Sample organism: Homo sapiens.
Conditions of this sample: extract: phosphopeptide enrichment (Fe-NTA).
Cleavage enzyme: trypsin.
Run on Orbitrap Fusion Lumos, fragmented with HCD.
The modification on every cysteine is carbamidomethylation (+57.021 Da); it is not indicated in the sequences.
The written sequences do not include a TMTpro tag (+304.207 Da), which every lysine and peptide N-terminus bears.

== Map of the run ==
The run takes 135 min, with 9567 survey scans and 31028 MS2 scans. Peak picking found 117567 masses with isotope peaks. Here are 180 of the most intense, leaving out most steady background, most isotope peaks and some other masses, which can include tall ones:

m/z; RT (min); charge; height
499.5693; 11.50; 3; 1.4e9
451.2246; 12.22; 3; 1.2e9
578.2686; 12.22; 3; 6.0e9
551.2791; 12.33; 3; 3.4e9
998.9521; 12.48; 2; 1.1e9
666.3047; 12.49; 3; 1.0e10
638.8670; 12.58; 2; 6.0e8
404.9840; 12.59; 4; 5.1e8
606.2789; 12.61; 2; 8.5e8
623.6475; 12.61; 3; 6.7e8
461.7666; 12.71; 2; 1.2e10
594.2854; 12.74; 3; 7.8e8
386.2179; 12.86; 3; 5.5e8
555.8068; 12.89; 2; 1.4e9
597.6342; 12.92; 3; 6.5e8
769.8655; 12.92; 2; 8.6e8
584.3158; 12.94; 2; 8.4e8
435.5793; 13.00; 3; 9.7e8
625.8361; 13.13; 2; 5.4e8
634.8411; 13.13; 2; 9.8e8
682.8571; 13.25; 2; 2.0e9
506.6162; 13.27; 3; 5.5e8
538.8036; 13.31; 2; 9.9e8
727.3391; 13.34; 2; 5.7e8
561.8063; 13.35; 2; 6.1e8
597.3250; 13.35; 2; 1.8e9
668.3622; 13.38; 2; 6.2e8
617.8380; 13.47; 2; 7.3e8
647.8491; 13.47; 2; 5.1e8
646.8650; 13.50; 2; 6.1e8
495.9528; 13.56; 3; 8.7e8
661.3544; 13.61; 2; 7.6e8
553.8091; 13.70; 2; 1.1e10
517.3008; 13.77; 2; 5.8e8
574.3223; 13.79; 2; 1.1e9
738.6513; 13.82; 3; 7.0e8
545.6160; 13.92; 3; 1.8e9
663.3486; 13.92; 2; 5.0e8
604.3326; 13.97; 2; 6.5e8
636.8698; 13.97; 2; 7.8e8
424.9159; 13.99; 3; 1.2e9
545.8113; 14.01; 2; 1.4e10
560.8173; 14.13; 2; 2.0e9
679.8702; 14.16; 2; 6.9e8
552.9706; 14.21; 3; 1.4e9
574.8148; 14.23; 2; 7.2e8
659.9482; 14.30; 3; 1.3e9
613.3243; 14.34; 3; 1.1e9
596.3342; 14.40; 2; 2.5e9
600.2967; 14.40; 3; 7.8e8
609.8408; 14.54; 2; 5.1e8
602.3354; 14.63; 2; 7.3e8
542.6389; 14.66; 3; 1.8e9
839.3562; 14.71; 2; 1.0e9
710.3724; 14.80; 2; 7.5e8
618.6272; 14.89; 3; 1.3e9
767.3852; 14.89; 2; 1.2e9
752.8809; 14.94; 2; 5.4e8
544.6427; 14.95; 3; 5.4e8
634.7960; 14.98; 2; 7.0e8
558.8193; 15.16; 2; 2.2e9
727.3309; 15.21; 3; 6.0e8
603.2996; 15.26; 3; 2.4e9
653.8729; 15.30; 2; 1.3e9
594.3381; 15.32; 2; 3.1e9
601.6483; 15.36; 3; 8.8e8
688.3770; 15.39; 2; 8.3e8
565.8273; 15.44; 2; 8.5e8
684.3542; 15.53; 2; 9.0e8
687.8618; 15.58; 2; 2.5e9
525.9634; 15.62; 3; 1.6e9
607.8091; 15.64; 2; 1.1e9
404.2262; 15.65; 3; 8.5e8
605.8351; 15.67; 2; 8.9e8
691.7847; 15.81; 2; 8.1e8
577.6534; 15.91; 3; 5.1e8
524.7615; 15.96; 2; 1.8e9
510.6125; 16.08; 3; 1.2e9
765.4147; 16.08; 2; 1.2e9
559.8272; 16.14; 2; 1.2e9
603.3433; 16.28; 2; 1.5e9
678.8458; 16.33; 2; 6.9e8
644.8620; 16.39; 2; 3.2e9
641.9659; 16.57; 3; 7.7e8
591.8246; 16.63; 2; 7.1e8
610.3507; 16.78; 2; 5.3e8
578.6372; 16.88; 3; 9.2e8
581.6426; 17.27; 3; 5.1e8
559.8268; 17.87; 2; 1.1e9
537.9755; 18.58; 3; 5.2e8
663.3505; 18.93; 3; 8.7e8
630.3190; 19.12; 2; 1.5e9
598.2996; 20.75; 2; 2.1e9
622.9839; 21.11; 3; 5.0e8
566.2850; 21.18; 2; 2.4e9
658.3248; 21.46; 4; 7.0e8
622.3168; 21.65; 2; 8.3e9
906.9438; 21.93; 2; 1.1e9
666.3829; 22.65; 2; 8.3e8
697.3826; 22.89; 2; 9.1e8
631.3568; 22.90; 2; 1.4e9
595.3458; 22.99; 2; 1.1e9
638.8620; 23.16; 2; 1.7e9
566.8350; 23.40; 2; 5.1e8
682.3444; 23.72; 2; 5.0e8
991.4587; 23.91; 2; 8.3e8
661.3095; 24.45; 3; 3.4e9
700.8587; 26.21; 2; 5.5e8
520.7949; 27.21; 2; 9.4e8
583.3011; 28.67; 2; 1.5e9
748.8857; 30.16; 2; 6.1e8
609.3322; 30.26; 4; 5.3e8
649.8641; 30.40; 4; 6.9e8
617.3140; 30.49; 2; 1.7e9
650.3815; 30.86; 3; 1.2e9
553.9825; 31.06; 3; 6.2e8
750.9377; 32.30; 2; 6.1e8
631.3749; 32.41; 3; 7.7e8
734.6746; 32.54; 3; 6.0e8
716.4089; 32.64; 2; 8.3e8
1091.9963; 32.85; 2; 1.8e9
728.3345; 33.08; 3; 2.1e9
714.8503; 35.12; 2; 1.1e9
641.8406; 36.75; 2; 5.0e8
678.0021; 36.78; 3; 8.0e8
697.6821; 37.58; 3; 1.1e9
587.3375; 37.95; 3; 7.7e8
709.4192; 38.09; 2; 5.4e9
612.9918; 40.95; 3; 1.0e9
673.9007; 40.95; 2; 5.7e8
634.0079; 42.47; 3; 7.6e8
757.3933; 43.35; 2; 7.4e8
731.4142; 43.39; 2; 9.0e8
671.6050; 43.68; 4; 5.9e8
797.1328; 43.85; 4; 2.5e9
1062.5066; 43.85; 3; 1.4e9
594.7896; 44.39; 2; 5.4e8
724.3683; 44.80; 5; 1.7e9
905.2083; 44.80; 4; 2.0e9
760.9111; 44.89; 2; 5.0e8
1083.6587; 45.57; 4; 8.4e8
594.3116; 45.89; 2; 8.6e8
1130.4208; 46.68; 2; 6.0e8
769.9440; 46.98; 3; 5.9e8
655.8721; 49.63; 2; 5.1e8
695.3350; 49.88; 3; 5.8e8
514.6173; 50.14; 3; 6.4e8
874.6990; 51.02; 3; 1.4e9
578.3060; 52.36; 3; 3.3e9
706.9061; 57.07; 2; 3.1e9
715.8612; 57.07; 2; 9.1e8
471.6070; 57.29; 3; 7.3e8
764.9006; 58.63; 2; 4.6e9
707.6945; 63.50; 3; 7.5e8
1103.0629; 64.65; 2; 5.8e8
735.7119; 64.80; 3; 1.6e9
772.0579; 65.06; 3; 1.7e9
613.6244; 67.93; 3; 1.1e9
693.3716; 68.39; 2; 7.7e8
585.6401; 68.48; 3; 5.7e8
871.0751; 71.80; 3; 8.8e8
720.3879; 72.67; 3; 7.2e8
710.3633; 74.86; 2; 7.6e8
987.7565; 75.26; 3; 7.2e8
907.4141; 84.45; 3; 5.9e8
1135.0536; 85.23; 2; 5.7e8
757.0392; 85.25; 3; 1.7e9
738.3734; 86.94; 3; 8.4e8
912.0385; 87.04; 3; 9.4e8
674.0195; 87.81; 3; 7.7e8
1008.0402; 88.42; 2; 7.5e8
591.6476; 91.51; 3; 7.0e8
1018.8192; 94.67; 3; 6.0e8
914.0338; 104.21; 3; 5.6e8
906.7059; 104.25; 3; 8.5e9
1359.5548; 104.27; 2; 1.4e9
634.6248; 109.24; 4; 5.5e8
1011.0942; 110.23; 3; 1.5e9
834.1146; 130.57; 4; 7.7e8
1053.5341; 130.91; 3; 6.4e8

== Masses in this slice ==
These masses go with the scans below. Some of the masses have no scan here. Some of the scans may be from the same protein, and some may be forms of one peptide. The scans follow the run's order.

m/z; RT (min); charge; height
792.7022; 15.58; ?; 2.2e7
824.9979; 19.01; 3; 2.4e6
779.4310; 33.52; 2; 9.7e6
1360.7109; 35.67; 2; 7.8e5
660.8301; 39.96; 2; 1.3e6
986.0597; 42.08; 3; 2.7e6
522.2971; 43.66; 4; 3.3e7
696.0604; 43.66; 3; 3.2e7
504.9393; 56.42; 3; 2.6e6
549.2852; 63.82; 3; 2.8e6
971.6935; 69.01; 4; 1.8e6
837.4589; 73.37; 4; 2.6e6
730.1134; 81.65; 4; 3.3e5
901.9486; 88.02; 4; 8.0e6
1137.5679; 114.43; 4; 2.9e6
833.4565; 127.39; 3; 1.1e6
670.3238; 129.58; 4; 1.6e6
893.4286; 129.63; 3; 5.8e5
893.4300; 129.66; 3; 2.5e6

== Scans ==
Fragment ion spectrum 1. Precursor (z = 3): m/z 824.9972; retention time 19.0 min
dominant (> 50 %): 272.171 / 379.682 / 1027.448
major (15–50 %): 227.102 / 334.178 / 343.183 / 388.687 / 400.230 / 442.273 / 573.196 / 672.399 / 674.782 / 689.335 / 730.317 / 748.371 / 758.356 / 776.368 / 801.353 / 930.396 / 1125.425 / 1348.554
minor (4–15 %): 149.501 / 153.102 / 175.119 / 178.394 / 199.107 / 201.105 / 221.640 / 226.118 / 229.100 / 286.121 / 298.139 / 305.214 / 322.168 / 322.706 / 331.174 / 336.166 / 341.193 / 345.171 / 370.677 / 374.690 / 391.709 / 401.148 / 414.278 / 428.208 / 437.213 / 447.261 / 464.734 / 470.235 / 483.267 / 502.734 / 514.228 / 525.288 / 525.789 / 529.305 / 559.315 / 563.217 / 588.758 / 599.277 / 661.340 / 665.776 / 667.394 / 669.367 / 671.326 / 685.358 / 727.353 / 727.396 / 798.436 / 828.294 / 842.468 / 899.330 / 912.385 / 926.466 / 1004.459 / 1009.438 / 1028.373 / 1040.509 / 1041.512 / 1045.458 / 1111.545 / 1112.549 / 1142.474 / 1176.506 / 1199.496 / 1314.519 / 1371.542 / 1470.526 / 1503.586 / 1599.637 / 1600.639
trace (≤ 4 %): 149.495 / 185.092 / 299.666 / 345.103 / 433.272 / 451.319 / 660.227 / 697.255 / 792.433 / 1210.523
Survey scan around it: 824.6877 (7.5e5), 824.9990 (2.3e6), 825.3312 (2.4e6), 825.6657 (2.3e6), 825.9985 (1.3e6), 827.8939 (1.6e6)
Annotation: y1 +R 175.12; y2 +P 272.17; y5 +EES[Phospho] 697.26; y6 +M 828.29; y7 +A 899.33; y8 +E 1028.37; y9 +P 1125.43; y9++ 563.22; b1 +H 442.27; b1++ 221.64; b2 +S 529.31; b3 +C 689.34; b3++ 345.17; b4 +S 776.37; b4++ 388.69; b5++ +P 437.21; b6 +M 1004.46; b6++ 502.73; b8 +GD 1176.51; b8++ 588.76; b10 +GD 1348.55; b10++ 674.78; y3-H3PO4 341.19; y4-H3PO4 470.24; y5-H3PO4 599.28; y6-H3PO4 730.32; y7-H3PO4 801.35; y8-H3PO4 930.40; y9-H3PO4 1027.45; y9-H3PO4++ 514.23; y10-H3PO4 1142.47; y11-H3PO4 1199.50; y12-H3PO4 1314.52; y13-H3PO4 1371.54; y15-H3PO4 1599.64; b3-H2O 671.33; b3-H2O++ 336.17; b4-H2O 758.36; b4-H2O++ 379.68; b5-H2O++ 428.21; b10-H2O++ 665.78; a1 414.28; a3 661.34; a4 748.37; internal-SP 185.09; internal-PE-CO 199.11; internal-PM-CO 201.11; internal-PE 227.10; internal-PM 229.10; internal-PMG 286.12; internal-PEA 298.14; internal-GDGD 345.10; internal-PMGD 401.15; internal-PMGDGD 573.20; whole tag 305.21; y15-H3PO4 isotope 1600.64
Sequence: HSCSPMGDGDPEAMEES[Phospho]PR
Reliability: 99%
Protein: Ubiquitin carboxyl-terminal hydrolase 36 (USP36, Q9P275)

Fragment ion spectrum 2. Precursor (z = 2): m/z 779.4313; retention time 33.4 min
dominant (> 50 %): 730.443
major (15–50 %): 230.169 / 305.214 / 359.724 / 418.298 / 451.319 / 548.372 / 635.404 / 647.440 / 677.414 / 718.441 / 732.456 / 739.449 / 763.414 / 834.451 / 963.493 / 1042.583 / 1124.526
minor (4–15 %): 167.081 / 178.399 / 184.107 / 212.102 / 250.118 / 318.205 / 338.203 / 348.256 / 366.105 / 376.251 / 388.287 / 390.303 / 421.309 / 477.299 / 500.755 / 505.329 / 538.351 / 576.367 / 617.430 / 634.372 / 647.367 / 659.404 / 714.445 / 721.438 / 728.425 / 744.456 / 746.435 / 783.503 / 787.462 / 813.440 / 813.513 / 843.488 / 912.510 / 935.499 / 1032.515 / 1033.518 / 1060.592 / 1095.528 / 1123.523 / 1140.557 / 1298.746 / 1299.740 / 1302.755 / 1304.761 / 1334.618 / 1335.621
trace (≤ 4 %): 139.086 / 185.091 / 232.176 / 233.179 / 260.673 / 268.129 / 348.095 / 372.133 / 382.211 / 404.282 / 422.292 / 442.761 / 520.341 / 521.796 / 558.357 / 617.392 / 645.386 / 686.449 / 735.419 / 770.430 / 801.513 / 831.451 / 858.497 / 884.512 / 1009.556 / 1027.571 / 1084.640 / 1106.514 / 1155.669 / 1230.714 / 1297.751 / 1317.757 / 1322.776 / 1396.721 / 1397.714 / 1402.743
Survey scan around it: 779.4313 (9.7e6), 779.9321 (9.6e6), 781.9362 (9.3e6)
Annotation: y1 +K 451.32; y2 +P 548.37; y3 +S 635.40; y4 +P 732.46; y8 1140.56; b1 +L 418.30; b4 +PSG 659.40; y3-H2O 617.39; y4-H2O 714.45; y6-H3PO4 858.50; y8-H3PO4 1042.58; y8-NH3 1123.52; y8-H3PO4++ 521.80; b5-H3PO4 728.43; b7-H3PO4 912.51; b8-H3PO4 1009.56; a1 390.30; precursor-H3PO4++ 730.44; precursor-H2O++ 770.43; whole tag 305.21
Sequence: LPSGS[Phospho]PSPK
Reliability: 60%
Runners-up: LPSGSPS[Phospho]PK (35%)
These differ only in where the modification sits.
Protein: Ubiquitin carboxyl-terminal hydrolase 36 (USP36, Q9P275)

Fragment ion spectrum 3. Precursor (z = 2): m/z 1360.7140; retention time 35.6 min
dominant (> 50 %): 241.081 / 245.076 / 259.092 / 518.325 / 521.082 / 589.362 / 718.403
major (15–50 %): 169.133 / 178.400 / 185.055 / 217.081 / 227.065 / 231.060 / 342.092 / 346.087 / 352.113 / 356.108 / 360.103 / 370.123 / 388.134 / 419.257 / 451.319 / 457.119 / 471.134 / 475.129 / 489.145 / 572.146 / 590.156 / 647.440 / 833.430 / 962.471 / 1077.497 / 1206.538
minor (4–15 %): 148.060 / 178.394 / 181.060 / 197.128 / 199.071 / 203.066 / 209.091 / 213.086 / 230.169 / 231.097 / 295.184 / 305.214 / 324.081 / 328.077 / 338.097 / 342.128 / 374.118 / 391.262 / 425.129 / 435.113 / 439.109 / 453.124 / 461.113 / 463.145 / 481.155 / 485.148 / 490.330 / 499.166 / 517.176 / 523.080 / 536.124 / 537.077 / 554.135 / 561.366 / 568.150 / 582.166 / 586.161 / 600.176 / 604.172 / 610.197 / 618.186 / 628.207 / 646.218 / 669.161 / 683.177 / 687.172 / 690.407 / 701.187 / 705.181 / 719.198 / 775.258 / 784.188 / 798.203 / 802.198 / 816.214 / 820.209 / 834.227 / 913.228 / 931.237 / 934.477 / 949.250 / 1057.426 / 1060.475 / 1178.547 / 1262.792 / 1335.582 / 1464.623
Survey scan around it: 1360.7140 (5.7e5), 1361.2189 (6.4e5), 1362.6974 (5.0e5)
Annotation: -
Sequence: unknown

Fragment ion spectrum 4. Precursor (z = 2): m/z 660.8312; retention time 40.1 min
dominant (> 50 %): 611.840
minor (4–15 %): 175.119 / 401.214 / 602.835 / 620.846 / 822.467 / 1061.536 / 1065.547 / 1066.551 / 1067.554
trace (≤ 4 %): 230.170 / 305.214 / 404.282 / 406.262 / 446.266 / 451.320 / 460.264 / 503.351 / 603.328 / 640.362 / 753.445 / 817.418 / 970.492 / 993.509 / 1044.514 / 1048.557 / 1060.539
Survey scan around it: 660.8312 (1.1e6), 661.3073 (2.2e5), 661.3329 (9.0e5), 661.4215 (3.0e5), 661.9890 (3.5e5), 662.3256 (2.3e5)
Annotation: y1 +R 175.12; y3 +PE 401.21; b1 +T 406.26; b3 +SF 640.36; b4 +L 753.45; y7-H3PO4 817.42; b5-H3PO4 822.47; b7-H3PO4 1048.56; precursor-H3PO4++ 611.84; whole tag 305.21
Sequence: TSFLS[Phospho]PER
Reliability: 99%
Protein: GRB2-associated-binding protein 3 (GAB3, Q8WWW8)

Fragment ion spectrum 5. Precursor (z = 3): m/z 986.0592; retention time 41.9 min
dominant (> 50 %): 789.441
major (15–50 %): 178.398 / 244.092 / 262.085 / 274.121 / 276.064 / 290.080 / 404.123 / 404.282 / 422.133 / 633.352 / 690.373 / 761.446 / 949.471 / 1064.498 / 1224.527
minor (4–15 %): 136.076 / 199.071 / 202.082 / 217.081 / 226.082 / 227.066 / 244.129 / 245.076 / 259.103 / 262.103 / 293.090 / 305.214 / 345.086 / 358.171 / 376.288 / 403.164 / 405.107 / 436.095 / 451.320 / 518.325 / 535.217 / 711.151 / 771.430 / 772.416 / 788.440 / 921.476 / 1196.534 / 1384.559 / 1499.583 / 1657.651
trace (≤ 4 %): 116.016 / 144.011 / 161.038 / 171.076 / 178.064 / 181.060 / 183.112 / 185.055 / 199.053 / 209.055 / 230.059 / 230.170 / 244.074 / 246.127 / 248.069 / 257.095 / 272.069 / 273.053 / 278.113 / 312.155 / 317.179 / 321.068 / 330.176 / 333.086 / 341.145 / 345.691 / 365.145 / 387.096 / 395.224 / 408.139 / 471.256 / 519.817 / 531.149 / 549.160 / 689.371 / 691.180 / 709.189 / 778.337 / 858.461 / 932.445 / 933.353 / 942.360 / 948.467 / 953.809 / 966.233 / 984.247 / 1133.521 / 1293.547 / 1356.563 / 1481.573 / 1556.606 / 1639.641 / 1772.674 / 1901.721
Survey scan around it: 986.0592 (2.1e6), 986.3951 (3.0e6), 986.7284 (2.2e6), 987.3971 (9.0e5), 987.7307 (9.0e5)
Annotation: y2 +EN 262.10; y3 +C 422.13; y4 +I 535.22; y7 +SGV 778.34; b1 +V 404.28; b2 +N 518.33; b3 +D 633.35; b4 +G 690.37; b5 +V 789.44; b6 +C 949.47; b7 +D 1064.50; b8 +C 1224.53; b9 +C 1384.56; b10 +D 1499.58; b11 +G 1556.61; b12 +T 1657.65; b13 +D 1772.67; b14 +E 1901.72; y2-H2O 244.09; y2-NH3 245.08; y3-H2O 404.12; y3-NH3 405.11; b5-H2O 771.43; b5-NH3 772.42; b6-NH3 932.45; b10-H2O 1481.57; b12-H2O 1639.64; a1 376.29; a5 761.45; a6 921.48; a8 1196.53; a9 1356.56; internal-TD-H2O 199.07; internal-NS 202.08; internal-TD 217.08; internal-SGV 244.13; internal-IC-CO 246.13; internal-CD-CO 248.07; internal-NSG 259.10; internal-CE-CO 262.09; internal-CE-H2O 272.07; internal-IC 274.12; internal-CD 276.06; internal-YN 278.11; internal-CE 290.08; internal-CC 321.07; internal-CDG 333.09; internal-NSGV 358.17; internal-YNS 365.15; internal-ICE 403.16; internal-DEY 408.14; internal-CDC 436.10; Imm-Y 136.08; whole tag 305.21
Sequence: VNDGVCDCCDGTDEYNSGVICEN
Reliability: 99%
Protein: Glucosidase 2 subunit beta (PRKCSH, P14314)

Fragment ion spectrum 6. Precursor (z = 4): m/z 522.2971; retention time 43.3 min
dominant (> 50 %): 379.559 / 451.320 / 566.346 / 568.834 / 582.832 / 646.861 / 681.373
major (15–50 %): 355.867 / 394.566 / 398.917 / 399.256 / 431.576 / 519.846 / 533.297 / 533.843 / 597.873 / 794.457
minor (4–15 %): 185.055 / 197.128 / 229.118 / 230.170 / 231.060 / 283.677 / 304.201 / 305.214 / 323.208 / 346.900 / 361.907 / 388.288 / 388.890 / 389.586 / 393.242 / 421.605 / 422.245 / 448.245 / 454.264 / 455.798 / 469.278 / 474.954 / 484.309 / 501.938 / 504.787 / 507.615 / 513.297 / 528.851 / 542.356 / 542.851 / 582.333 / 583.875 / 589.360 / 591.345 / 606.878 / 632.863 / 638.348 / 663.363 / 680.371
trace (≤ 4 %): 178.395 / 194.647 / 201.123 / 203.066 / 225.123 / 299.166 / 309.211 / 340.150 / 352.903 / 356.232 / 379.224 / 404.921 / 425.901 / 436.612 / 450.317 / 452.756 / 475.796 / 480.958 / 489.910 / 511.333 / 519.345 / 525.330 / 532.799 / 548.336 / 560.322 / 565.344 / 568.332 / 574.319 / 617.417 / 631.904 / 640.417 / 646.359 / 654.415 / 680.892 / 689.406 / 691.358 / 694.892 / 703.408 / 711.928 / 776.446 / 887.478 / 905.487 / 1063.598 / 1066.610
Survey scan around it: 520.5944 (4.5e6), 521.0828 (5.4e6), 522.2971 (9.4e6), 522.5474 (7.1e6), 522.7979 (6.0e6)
Annotation: y1 +K 451.32; y2 +D 566.35; y2++ 283.68; y3 +D 681.37; y4 +L 794.46; b2 +RR 617.42; b2++ 309.21; b4++ +PT[Phospho] 448.25; b4+++ 299.17; b5++ +L 504.79; b6++ +G 533.30; b6+++ 355.87; b7++ +V 582.83; b7+++ 388.89; b8++ +Q 646.86; b8+++ 431.58; b9++ +L 703.41; b10+++ +D 507.62; y2-H2O 548.34; y3-H2O 663.36; y4-H2O 776.45; y5-NH3 905.49; y5-H2O++ 452.76; b4-H3PO4++ 399.26; b5-H3PO4++ 455.80; b6-H3PO4++ 484.31; b7-H3PO4++ 533.84; b7-NH3++ 574.32; b8-H3PO4++ 597.87; b8-NH3++ 638.35; b9-H3PO4++ 654.42; b9-NH3++ 694.89; b10-H3PO4++ 711.93; internal-LD-CO 201.12; internal-DD-CO 203.07; internal-LD 229.12; internal-DD 231.06; whole tag 305.21
Sequence: RRPT[Phospho]LGVQLDDK
Reliability: 99%
Protein: THO complex subunit 5 (THOC5, Q13769)

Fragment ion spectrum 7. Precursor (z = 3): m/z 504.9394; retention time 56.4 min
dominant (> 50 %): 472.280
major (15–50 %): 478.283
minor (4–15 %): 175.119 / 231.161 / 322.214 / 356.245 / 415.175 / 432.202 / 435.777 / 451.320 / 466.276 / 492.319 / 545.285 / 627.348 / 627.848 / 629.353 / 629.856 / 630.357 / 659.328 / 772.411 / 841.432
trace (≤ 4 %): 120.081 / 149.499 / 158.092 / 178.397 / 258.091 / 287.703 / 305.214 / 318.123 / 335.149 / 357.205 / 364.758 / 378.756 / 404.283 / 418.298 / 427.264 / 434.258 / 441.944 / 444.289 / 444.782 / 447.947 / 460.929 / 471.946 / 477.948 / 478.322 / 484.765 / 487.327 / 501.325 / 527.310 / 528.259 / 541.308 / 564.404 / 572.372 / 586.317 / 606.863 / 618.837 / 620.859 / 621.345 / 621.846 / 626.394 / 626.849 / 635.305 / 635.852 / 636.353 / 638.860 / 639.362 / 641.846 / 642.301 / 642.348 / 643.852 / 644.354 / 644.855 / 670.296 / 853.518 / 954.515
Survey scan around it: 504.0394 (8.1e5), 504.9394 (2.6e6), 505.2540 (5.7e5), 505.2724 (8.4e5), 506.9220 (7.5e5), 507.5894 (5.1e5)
Annotation: y1 +R 175.12; y2 +C 335.15; y3 +P 432.20; y4 +L 545.29; y5 +N 659.33; y6 +L 772.41; b1++ +R 231.16; b2++ +L 287.70; b5++ +S[Phospho]LN 484.77; b6++ +L 541.31; y1-NH3 158.09; y2-NH3 318.12; y3-NH3 415.18; y4-NH3 528.26; y5-NH3 642.30; y7-H3PO4 841.43; y8-H3PO4 954.52; b3-H3PO4++ 322.21; b4-H3PO4++ 378.76; b5-H3PO4++ 435.78; b6-H3PO4++ 492.32; b8-H3PO4++ 620.86; precursor-H3PO4+++ 472.28; internal-PC 258.09; whole tag 305.21
Sequence: RLS[Phospho]LNLPCR
Reliability: 99%
Protein: GRB2-associated-binding protein 3 (GAB3, Q8WWW8)

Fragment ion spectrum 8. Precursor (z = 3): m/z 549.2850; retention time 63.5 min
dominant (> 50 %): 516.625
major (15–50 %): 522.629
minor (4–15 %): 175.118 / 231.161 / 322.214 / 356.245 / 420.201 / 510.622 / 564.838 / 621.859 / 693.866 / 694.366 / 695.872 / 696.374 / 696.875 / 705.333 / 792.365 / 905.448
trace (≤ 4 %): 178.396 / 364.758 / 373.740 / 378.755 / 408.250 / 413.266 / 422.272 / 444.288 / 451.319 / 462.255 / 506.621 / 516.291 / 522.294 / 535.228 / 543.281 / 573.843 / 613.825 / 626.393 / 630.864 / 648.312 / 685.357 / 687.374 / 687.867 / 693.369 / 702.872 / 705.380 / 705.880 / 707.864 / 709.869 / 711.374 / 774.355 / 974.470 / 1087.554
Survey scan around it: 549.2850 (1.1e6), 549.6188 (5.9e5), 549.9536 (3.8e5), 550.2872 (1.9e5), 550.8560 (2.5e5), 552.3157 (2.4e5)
Annotation: y1 +R 175.12; y3 +NM 420.20; y4 +D 535.23; y5 +L 648.31; y6 +G 705.33; y7 +S 792.37; y8 +L 905.45; b1++ +R 231.16; b8++ 613.83; y7-H2O 774.36; y9-H3PO4 974.47; y10-H3PO4 1087.55; b3-H3PO4++ 322.21; b4-H3PO4++ 378.76; b5-H3PO4++ 422.27; b5-H2O++ 462.26; b8-H3PO4++ 564.84; b9-H3PO4++ 621.86; b10-H3PO4++ 687.37; precursor-H3PO4+++ 516.63; precursor-H2O+++ 543.28
Sequence: RIS[Phospho]LSGLDNMR
Reliability: 99%
Protein: GRB2-associated-binding protein 3 (GAB3, Q8WWW8)

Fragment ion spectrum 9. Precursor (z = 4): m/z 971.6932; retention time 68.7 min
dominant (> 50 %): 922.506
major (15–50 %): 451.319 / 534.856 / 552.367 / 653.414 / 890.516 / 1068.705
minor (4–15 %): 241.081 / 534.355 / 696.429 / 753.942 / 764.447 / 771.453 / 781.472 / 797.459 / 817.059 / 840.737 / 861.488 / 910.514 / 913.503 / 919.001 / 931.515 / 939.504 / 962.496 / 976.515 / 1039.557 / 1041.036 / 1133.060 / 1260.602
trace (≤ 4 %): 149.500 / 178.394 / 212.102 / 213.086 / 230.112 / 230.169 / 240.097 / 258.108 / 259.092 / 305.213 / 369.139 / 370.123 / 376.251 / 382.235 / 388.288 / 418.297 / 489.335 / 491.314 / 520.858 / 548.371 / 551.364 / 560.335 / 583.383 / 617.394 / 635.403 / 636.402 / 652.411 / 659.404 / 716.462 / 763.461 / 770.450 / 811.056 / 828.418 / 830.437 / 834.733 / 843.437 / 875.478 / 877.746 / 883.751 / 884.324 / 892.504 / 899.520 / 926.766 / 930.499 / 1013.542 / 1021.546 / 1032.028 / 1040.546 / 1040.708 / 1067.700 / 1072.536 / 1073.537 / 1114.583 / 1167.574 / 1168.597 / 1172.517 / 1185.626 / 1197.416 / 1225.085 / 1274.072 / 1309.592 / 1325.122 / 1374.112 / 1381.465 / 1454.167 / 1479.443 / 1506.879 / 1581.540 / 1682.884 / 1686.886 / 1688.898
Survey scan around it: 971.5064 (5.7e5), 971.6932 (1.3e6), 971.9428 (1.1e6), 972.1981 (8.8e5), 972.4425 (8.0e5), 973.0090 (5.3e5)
Annotation: y1 +K 451.32; y2 +T 552.37; y3 +T 653.41; y4 +Q 781.47; y5 +E 910.51; y6 +E 1039.56; y7 +E 1168.60; b1 +A 376.25; b2 +L 489.34; b3 +F 636.40; b4 +K 1068.71; b4++ 534.86; b5++ +P 583.38; b7++ +PE 696.43; b8 +D 1506.88; b8++ 753.94; b9++ +S 797.46; b10++ +Q 861.49; b11++ +D 919.00; b12++ +D 976.52; b13++ +E 1041.04; y2-H2O 534.36; y3-H2O 635.40; y4-H2O 763.46; y4-NH3 764.45; y4-H2O++ 382.24; y5-H2O 892.50; y6-H2O 1021.55; b13-H2O++ 1032.03; b15-H3PO4++ 1133.06; b17-H3PO4++ 1274.07; b18-H3PO4++ 1309.59; b19-H3PO4++ 1374.11; a4 1040.71; internal-QT-H2O 212.10; internal-QT 230.11; internal-EQ-H2O 240.10; internal-EE-H2O 241.08; internal-EQ 258.11; internal-EE 259.09; whole tag 305.21
Sequence: ALFKPPEDSQDDES[Phospho]DS[Phospho]DAEEEQTTK
Reliability: 99%
Protein: THO complex subunit 5 (THOC5, Q13769)

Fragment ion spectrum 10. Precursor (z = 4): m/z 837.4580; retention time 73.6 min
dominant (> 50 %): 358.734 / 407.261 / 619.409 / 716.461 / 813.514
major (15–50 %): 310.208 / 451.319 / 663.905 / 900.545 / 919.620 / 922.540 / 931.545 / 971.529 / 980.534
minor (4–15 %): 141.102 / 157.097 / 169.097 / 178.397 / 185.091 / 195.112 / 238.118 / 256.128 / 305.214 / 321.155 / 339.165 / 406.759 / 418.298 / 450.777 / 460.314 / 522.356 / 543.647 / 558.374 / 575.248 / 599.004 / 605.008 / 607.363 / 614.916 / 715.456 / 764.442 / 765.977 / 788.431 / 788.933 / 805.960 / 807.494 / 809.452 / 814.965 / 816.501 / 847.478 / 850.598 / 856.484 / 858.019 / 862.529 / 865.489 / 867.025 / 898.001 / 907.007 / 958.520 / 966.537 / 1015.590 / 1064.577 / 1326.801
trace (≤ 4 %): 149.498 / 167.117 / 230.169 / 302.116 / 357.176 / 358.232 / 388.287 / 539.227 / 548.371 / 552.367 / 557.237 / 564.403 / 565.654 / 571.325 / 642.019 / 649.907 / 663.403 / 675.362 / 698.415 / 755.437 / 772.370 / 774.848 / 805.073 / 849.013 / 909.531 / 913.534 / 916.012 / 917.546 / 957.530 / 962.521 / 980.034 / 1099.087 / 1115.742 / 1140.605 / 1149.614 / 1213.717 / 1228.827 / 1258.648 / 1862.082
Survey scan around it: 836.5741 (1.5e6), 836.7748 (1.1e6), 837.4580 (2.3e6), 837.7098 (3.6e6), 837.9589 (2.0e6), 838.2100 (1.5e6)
Annotation: y1 +K 451.32; y2 +A 522.36; y3 +P 619.41; y3++ 310.21; y4 +P 716.46; y4++ 358.73; y5 +P 813.51; y5++ 407.26; y6 +S 900.55; y6++ 450.78; b1 +L 418.30; b2 +K 850.60; b5 +S[Phospho]PV 1213.72; b5++ 607.36; b6 +L 1326.80; b6++ 663.91; b8++ +SN 764.44; b9++ +T 814.97; b10++ +T 865.49; b11++ +T 916.01; b12++ +E 980.53; b14++ +PA 1064.58; b3-H3PO4 919.62; b3-H3PO4++ 460.31; b5-H3PO4 1115.74; b5-H3PO4++ 558.37; b6-H3PO4 1228.83; b6-H3PO4++ 614.92; b7-H2O++ 698.42; b8-H3PO4++ 715.46; b8-H2O++ 755.44; b9-H3PO4++ 765.98; b9-H2O++ 805.96; b10-H3PO4++ 816.50; b10-H2O++ 856.48; b11-H3PO4++ 867.03; b11-H2O++ 907.01; b12-H3PO4 1862.08; b12-H3PO4++ 931.55; b12-H2O++ 971.53; b14-H3PO4++ 1015.59; b15-H2O++ 1099.09; b16-H2O++ 1149.61; b18-H2O++ 1258.65; internal-PA-CO 141.10; internal-SP-CO 157.10; internal-PP-CO 167.12; internal-PA 169.10; internal-SP 185.09; internal-PP 195.11; internal-PAS-H2O 238.12; internal-PAS 256.13; internal-PAST 357.18; internal-PASTMS 575.25; whole tag 305.21
Sequence: LKS[Phospho]PVLSNTTTEPASTMSPPPAK
Reliability: 99%
Protein: Ubiquitin carboxyl-terminal hydrolase 36 (USP36, Q9P275)

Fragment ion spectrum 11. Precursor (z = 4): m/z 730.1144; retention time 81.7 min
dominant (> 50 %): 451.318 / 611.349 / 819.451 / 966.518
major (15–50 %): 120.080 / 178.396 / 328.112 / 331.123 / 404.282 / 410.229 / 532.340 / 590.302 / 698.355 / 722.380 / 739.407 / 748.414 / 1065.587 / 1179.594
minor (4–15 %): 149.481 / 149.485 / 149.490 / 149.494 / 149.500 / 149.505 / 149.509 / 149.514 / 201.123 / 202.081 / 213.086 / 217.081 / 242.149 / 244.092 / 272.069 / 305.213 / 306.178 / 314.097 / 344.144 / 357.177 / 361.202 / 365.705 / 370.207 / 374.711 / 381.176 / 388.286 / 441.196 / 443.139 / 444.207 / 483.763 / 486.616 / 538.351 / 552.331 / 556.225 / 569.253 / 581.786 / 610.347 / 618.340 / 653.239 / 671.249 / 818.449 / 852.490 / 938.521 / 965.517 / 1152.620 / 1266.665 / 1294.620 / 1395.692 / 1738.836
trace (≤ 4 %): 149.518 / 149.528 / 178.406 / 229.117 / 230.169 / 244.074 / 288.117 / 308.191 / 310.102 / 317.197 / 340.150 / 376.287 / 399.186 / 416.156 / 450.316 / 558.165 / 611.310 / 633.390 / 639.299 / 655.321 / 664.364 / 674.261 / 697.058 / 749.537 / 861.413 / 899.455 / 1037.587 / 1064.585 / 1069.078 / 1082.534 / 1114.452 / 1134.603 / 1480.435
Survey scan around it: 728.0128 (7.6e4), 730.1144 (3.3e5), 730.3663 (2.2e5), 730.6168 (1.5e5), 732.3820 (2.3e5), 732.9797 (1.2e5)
Annotation: y1 +K 451.32; y2 +C 611.35; y2++ 306.18; y3 +Q 739.41; y3++ 370.21; y4 +L 852.49; y6 +DD 1082.53; y7 +P 1179.59; y7++ 590.30; y8 +D 1294.62; b1 +V 404.28; b2 +Q 532.34; b3 +T 633.39; b4 +D 748.41; b5 +A 819.45; b6 +F 966.52; b7 +V 1065.59; b8 +S 1152.62; b9 +N 1266.67; b10 +E 1395.69; b13 +LDD 1738.84; y3-NH3 722.38; y7-NH3++ 581.79; y8-NH3++ 639.30; b8-H2O 1134.60; a1 376.29; a6 938.52; a7 1037.59; internal-LD-CO 201.12; internal-SN 202.08; internal-DP 213.09; internal-TD 217.08; internal-LD 229.12; internal-LQ 242.15; internal-NE 244.09; internal-TDA 288.12; internal-DDP 328.11; internal-SNE 331.12; internal-LDD 344.14; internal-NEL 357.18; internal-LDDP 441.20; internal-DDPD 443.14; internal-SNEL 444.21; internal-PDDLQ 569.25; Imm-F 120.08; whole tag 305.21
Sequence: VQTDAFVSNELDDPDDLQCK
Reliability: 99%
Protein: Isoform 2 of Translation initiation factor eIF2B subunit delta (EIF2B4, Q9UI10-2) (or a close relative)

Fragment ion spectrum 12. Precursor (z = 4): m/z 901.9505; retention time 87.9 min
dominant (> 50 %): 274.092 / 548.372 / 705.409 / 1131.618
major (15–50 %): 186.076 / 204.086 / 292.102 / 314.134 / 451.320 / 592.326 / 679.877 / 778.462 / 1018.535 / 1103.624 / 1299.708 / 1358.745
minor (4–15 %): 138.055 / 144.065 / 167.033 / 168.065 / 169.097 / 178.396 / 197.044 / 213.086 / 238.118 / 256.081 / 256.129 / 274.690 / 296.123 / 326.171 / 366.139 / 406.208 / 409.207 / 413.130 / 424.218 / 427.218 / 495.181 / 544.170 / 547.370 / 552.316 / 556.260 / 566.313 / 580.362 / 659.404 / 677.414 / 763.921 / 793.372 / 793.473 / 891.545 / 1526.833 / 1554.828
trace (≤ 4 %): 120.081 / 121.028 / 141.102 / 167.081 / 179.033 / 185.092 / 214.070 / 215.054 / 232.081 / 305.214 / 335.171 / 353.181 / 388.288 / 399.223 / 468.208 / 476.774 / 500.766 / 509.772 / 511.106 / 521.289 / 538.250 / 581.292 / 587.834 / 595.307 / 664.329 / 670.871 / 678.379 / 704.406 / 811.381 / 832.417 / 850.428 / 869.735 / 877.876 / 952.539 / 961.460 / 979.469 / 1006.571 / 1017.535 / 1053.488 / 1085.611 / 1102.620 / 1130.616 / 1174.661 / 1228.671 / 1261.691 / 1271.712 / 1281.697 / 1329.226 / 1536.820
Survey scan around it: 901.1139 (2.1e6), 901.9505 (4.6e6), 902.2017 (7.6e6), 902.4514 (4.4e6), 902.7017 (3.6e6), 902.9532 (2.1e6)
Annotation: y1 +K 451.32; y2 +P 548.37; y2++ 274.69; y3 +E 677.41; y4 +T 778.46; y5 +L 891.55; y6 +D 1006.57; y7 +P 1103.62; y7++ 552.32; y8 +A 1174.66; y8++ 587.83; y9 +S 1261.69; y10 +P 1358.75; y10++ 679.88; y12 +PA 1526.83; y12++ 763.92; b2 +SE 521.29; b3 +A 592.33; b4 +L 705.41; b7 +PTD 1018.54; b8 +L 1131.62; b9 +P 1228.67; b10 +A 1299.71; b13 +PSA 1554.83; y3-H2O 659.40; y7-H2O 1085.61; y10-H2O++ 670.87; b10-H2O 1281.70; b13-H2O 1536.82; a10 1271.71; ox HexNAc fragment 138.06; ox HexNAc fragment 144.07; ox HexNAc-2H2O 168.07; ox HexNAc-H2O 186.08; ox HexNAc 204.09; ox NeuAc-H2O 274.09; ox NeuAc 292.10; ox HexHexNAc 366.14; Y0++ 1329.23; internal-PA-CO 141.10; internal-PS-H2O 167.08; internal-PA 169.10; internal-PS 185.09; internal-PD 213.09; internal-APS-H2O 238.12; internal-APS 256.13; internal-PTD-H2O 296.12; internal-PTD 314.13; internal-DLP 326.17; internal-PAPS 353.18; internal-PAPSA 424.22; internal-LPTD 427.22; internal-PSAPD 468.21; internal-PDLTE 556.26; internal-PSAPDL 581.29; internal-PTDLPA 595.31; whole tag 305.21
Sequence: SEALPTDLPAPSAPDLTEPK and O-linked sugar of composition HexNAc1Hex1NeuAc2 (+947.323 Da), position not fixed by the fragments
Reliability: 90%
Protein: Glucosidase 2 subunit beta (PRKCSH, P14314)

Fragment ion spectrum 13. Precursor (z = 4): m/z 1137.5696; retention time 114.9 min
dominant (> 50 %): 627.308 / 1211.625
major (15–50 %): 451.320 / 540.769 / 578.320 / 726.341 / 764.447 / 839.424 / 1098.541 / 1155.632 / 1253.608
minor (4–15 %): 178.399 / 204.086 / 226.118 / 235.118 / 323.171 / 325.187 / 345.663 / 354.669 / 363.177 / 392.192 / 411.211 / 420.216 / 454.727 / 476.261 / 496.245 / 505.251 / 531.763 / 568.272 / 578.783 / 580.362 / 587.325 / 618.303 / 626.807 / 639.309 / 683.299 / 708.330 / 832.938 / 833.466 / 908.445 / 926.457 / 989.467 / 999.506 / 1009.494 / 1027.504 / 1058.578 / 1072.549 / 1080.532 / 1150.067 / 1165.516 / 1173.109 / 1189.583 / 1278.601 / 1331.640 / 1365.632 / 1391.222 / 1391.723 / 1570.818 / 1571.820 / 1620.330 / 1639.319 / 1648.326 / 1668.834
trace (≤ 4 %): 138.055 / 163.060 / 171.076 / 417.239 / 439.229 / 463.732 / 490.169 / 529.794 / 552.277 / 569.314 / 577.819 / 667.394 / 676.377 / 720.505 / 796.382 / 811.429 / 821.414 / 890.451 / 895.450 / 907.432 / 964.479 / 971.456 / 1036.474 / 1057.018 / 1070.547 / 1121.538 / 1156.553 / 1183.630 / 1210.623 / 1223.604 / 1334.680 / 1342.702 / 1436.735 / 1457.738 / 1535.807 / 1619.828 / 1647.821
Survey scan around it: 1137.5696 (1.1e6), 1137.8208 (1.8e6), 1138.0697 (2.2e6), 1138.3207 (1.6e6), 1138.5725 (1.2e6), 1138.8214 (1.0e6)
Annotation: y1 +K 451.32; y2 +E 580.36; y3 +S 667.39; y4 +P 764.45; y7 +PQS[Phospho] 1156.55; y7++ 578.78; y8 +P 1253.61; y8++ 627.31; y17++ 1121.54; y26+++ 1080.53; b2 +SC 552.28; b3 +S 639.31; b4 +S 726.34; b5 +I 839.42; b6 +S 926.46; b7 +T 1027.50; b8 +A 1098.54; b9 +L 1211.63; b11 +PQ 1436.74; b12 +V 1535.81; b22++ 1334.68; b23++ +L 1391.22; b28++ 1647.82; y5-H3PO4 833.47; y5-H3PO4++ 417.24; y7-H3PO4 1058.58; y7-H3PO4++ 529.79; y8-H3PO4 1155.63; y8-H3PO4++ 578.32; y8-H2O++ 618.30; y9-NH3 1365.63; y17-H3PO4++ 1072.55; y24-H3PO4++ 1457.74; y27-H3PO4++ 1619.83; b4-H2O 708.33; b5-H2O 821.41; b6-H2O 908.45; b7-H2O 1009.49; b28-NH3++ 1639.32; a5 811.43; a7 999.51; a8 1070.55; a9 1183.63; internal-PQ 226.12; internal-PH 235.12; internal-PPQ 323.17; internal-PQV 325.19; internal-PHQ 363.18; internal-PQVN 439.23; internal-LPHQ 476.26; internal-PPQS[Phospho] 490.17; internal-PQVNE 568.27; internal-PQVNED 683.30; b23++ isotope 1391.72; y27-H3PO4++ isotope 1620.33; b28++ isotope 1648.33
Sequence: SCSSISTALPQVNEDLVSLPHQLPEASEPPQS[Phospho]PSEK
Reliability: 99%
Protein: Ubiquitin carboxyl-terminal hydrolase 36 (USP36, Q9P275)

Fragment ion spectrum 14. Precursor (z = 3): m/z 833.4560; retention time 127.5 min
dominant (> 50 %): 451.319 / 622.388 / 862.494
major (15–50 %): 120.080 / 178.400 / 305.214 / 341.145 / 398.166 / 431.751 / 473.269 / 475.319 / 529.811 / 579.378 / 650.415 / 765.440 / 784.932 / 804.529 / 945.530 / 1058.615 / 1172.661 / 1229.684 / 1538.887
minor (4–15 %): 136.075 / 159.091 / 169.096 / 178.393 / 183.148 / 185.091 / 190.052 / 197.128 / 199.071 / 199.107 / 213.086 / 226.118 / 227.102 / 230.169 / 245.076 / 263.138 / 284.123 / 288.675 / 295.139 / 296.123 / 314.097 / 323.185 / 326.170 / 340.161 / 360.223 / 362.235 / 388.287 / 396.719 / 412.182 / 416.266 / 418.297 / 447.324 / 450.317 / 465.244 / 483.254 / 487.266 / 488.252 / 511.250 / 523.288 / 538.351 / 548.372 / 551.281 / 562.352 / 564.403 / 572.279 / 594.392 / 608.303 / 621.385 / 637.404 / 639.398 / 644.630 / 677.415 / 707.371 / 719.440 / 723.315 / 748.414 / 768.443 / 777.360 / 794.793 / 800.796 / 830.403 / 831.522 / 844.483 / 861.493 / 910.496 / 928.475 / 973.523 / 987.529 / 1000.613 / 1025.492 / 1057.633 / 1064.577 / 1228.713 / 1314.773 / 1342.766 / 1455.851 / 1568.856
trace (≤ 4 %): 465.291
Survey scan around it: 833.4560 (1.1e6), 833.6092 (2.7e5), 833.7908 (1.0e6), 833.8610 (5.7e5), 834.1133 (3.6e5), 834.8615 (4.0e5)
Annotation: -
Sequence: no reliable match

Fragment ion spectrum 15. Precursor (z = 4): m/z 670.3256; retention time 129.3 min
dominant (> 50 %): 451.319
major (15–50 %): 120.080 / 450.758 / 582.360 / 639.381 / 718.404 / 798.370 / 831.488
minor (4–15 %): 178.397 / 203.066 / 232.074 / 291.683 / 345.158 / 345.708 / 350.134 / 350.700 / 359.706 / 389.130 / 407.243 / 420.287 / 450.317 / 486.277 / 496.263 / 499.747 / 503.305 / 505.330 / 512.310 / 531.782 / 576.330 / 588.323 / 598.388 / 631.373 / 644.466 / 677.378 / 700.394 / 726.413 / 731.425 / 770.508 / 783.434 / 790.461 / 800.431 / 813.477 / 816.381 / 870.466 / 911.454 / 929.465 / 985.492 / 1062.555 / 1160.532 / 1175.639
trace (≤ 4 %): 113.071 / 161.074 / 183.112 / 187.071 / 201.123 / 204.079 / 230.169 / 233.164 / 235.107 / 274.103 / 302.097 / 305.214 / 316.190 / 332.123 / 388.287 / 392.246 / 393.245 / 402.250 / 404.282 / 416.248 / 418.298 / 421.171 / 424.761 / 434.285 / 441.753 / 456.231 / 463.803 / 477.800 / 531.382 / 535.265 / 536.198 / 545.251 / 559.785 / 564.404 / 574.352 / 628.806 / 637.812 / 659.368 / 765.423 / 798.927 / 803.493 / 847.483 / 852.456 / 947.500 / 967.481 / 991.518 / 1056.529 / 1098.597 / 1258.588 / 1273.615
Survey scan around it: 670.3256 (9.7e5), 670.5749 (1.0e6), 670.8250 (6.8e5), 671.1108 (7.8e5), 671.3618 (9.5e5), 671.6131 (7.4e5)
Annotation: y1 +K 451.32; y2 +M 582.36; y2++ 291.68; y3 +G 639.38; y4 +S 726.41; y5 +G 783.43; y6 +S 870.47; y7 +D 985.49; y8 +A 1056.53; y10 +SD 1258.59; b1 +S 392.25; b2 +L 505.33; b5 +S[Phospho]GS 816.38; b6 +L 929.47; b8 +CA 1160.53; b9 +L 1273.62; y5-H2O 765.42; y6-H2O 852.46; y7-H2O 967.48; b3-H3PO4 574.35; b4-H3PO4 631.37; b5-H3PO4 718.40; b5-H2O 798.37; b6-H3PO4 831.49; b6-H2O 911.45; b7-H3PO4 991.52; b8-H3PO4 1062.56; b9-H3PO4 1175.64; internal-SL-H2O 183.11; internal-DA 187.07; internal-SL 201.12; internal-SD 203.07; internal-CA-CO 204.08; internal-CA 232.07; internal-FS 235.11; internal-SDA 274.10; internal-DAD 302.10; internal-FSD-H2O 332.12; internal-LCA 345.16; internal-FSD 350.13; internal-SDAD 389.13; internal-FSDA 421.17; Imm-F 120.08; whole tag 305.21
Sequence: SLS[Phospho]GSLCALFSDADSGSGMK
Reliability: 99%
Protein: Isoform 2 of Translation initiation factor eIF2B subunit delta (EIF2B4, Q9UI10-2)

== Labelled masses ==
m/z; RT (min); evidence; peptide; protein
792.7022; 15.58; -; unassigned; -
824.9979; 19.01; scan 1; HSCSPMGDGDPEAMEES[Phospho]PR; USP36
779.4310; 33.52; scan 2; LPSGS[Phospho]PSPK (site uncertain); USP36
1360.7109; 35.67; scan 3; unassigned; -
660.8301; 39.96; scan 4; TSFLS[Phospho]PER; GAB3
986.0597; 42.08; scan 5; VNDGVCDCCDGTDEYNSGVICEN; PRKCSH
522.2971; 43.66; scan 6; RRPT[Phospho]LGVQLDDK; THOC5
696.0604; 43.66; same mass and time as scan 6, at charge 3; RRPT[Phospho]LGVQLDDK; THOC5
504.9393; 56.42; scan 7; RLS[Phospho]LNLPCR; GAB3
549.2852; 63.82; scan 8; RIS[Phospho]LSGLDNMR; GAB3
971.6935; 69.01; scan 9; ALFKPPEDSQDDES[Phospho]DS[Phospho]DAEEEQTTK; THOC5
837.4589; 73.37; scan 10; LKS[Phospho]PVLSNTTTEPASTMSPPPAK; USP36
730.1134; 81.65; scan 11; VQTDAFVSNELDDPDDLQCK; EIF2B4 (or a close relative)
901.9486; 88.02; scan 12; SEALPTDLPAPSAPDLTEPK with O-linked sugar of composition HexNAc1Hex1NeuAc2 (+947.323 Da) (unlocalised); PRKCSH
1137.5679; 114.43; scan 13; SCSSISTALPQVNEDLVSLPHQLPEASEPPQS[Phospho]PSEK; USP36
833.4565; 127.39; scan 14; unassigned; -
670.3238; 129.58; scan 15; SLS[Phospho]GSLCALFSDADSGSGMK; EIF2B4
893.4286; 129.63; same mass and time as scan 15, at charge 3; SLS[Phospho]GSLCALFSDADSGSGMK; EIF2B4
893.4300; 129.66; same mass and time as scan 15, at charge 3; SLS[Phospho]GSLCALFSDADSGSGMK; EIF2B4

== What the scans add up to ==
- Scans 1, 2, 10 and 13: 4 peptides of Ubiquitin carboxyl-terminal hydrolase 36 (USP36, Q9P275). These scans cover residues 509-517, 665-687, 776-811 and 936-954 of its 1123 residues.
- Scans 4, 7 and 8: 3 peptides of GRB2-associated-binding protein 3 (GAB3, Q8WWW8). These scans cover residues 342-352, 369-377 and 478-485 of its 586 residues.
- Scans 5 and 12: 2 peptides of Glucosidase 2 subunit beta (PRKCSH, P14314). These scans cover residues 92-114 and 282-301 of its 528 residues.
- Scans 6 and 9: 2 peptides of THO complex subunit 5 (THOC5, Q13769). These scans cover residues 299-323 and 325-336 of its 683 residues.
- Scans 11 and 15: 2 peptides of Isoform 2 of Translation initiation factor eIF2B subunit delta (EIF2B4, Q9UI10-2). These scans cover residues 19-38 and 467-486 of its 543 residues. 1 of the peptides could also come from a close relative.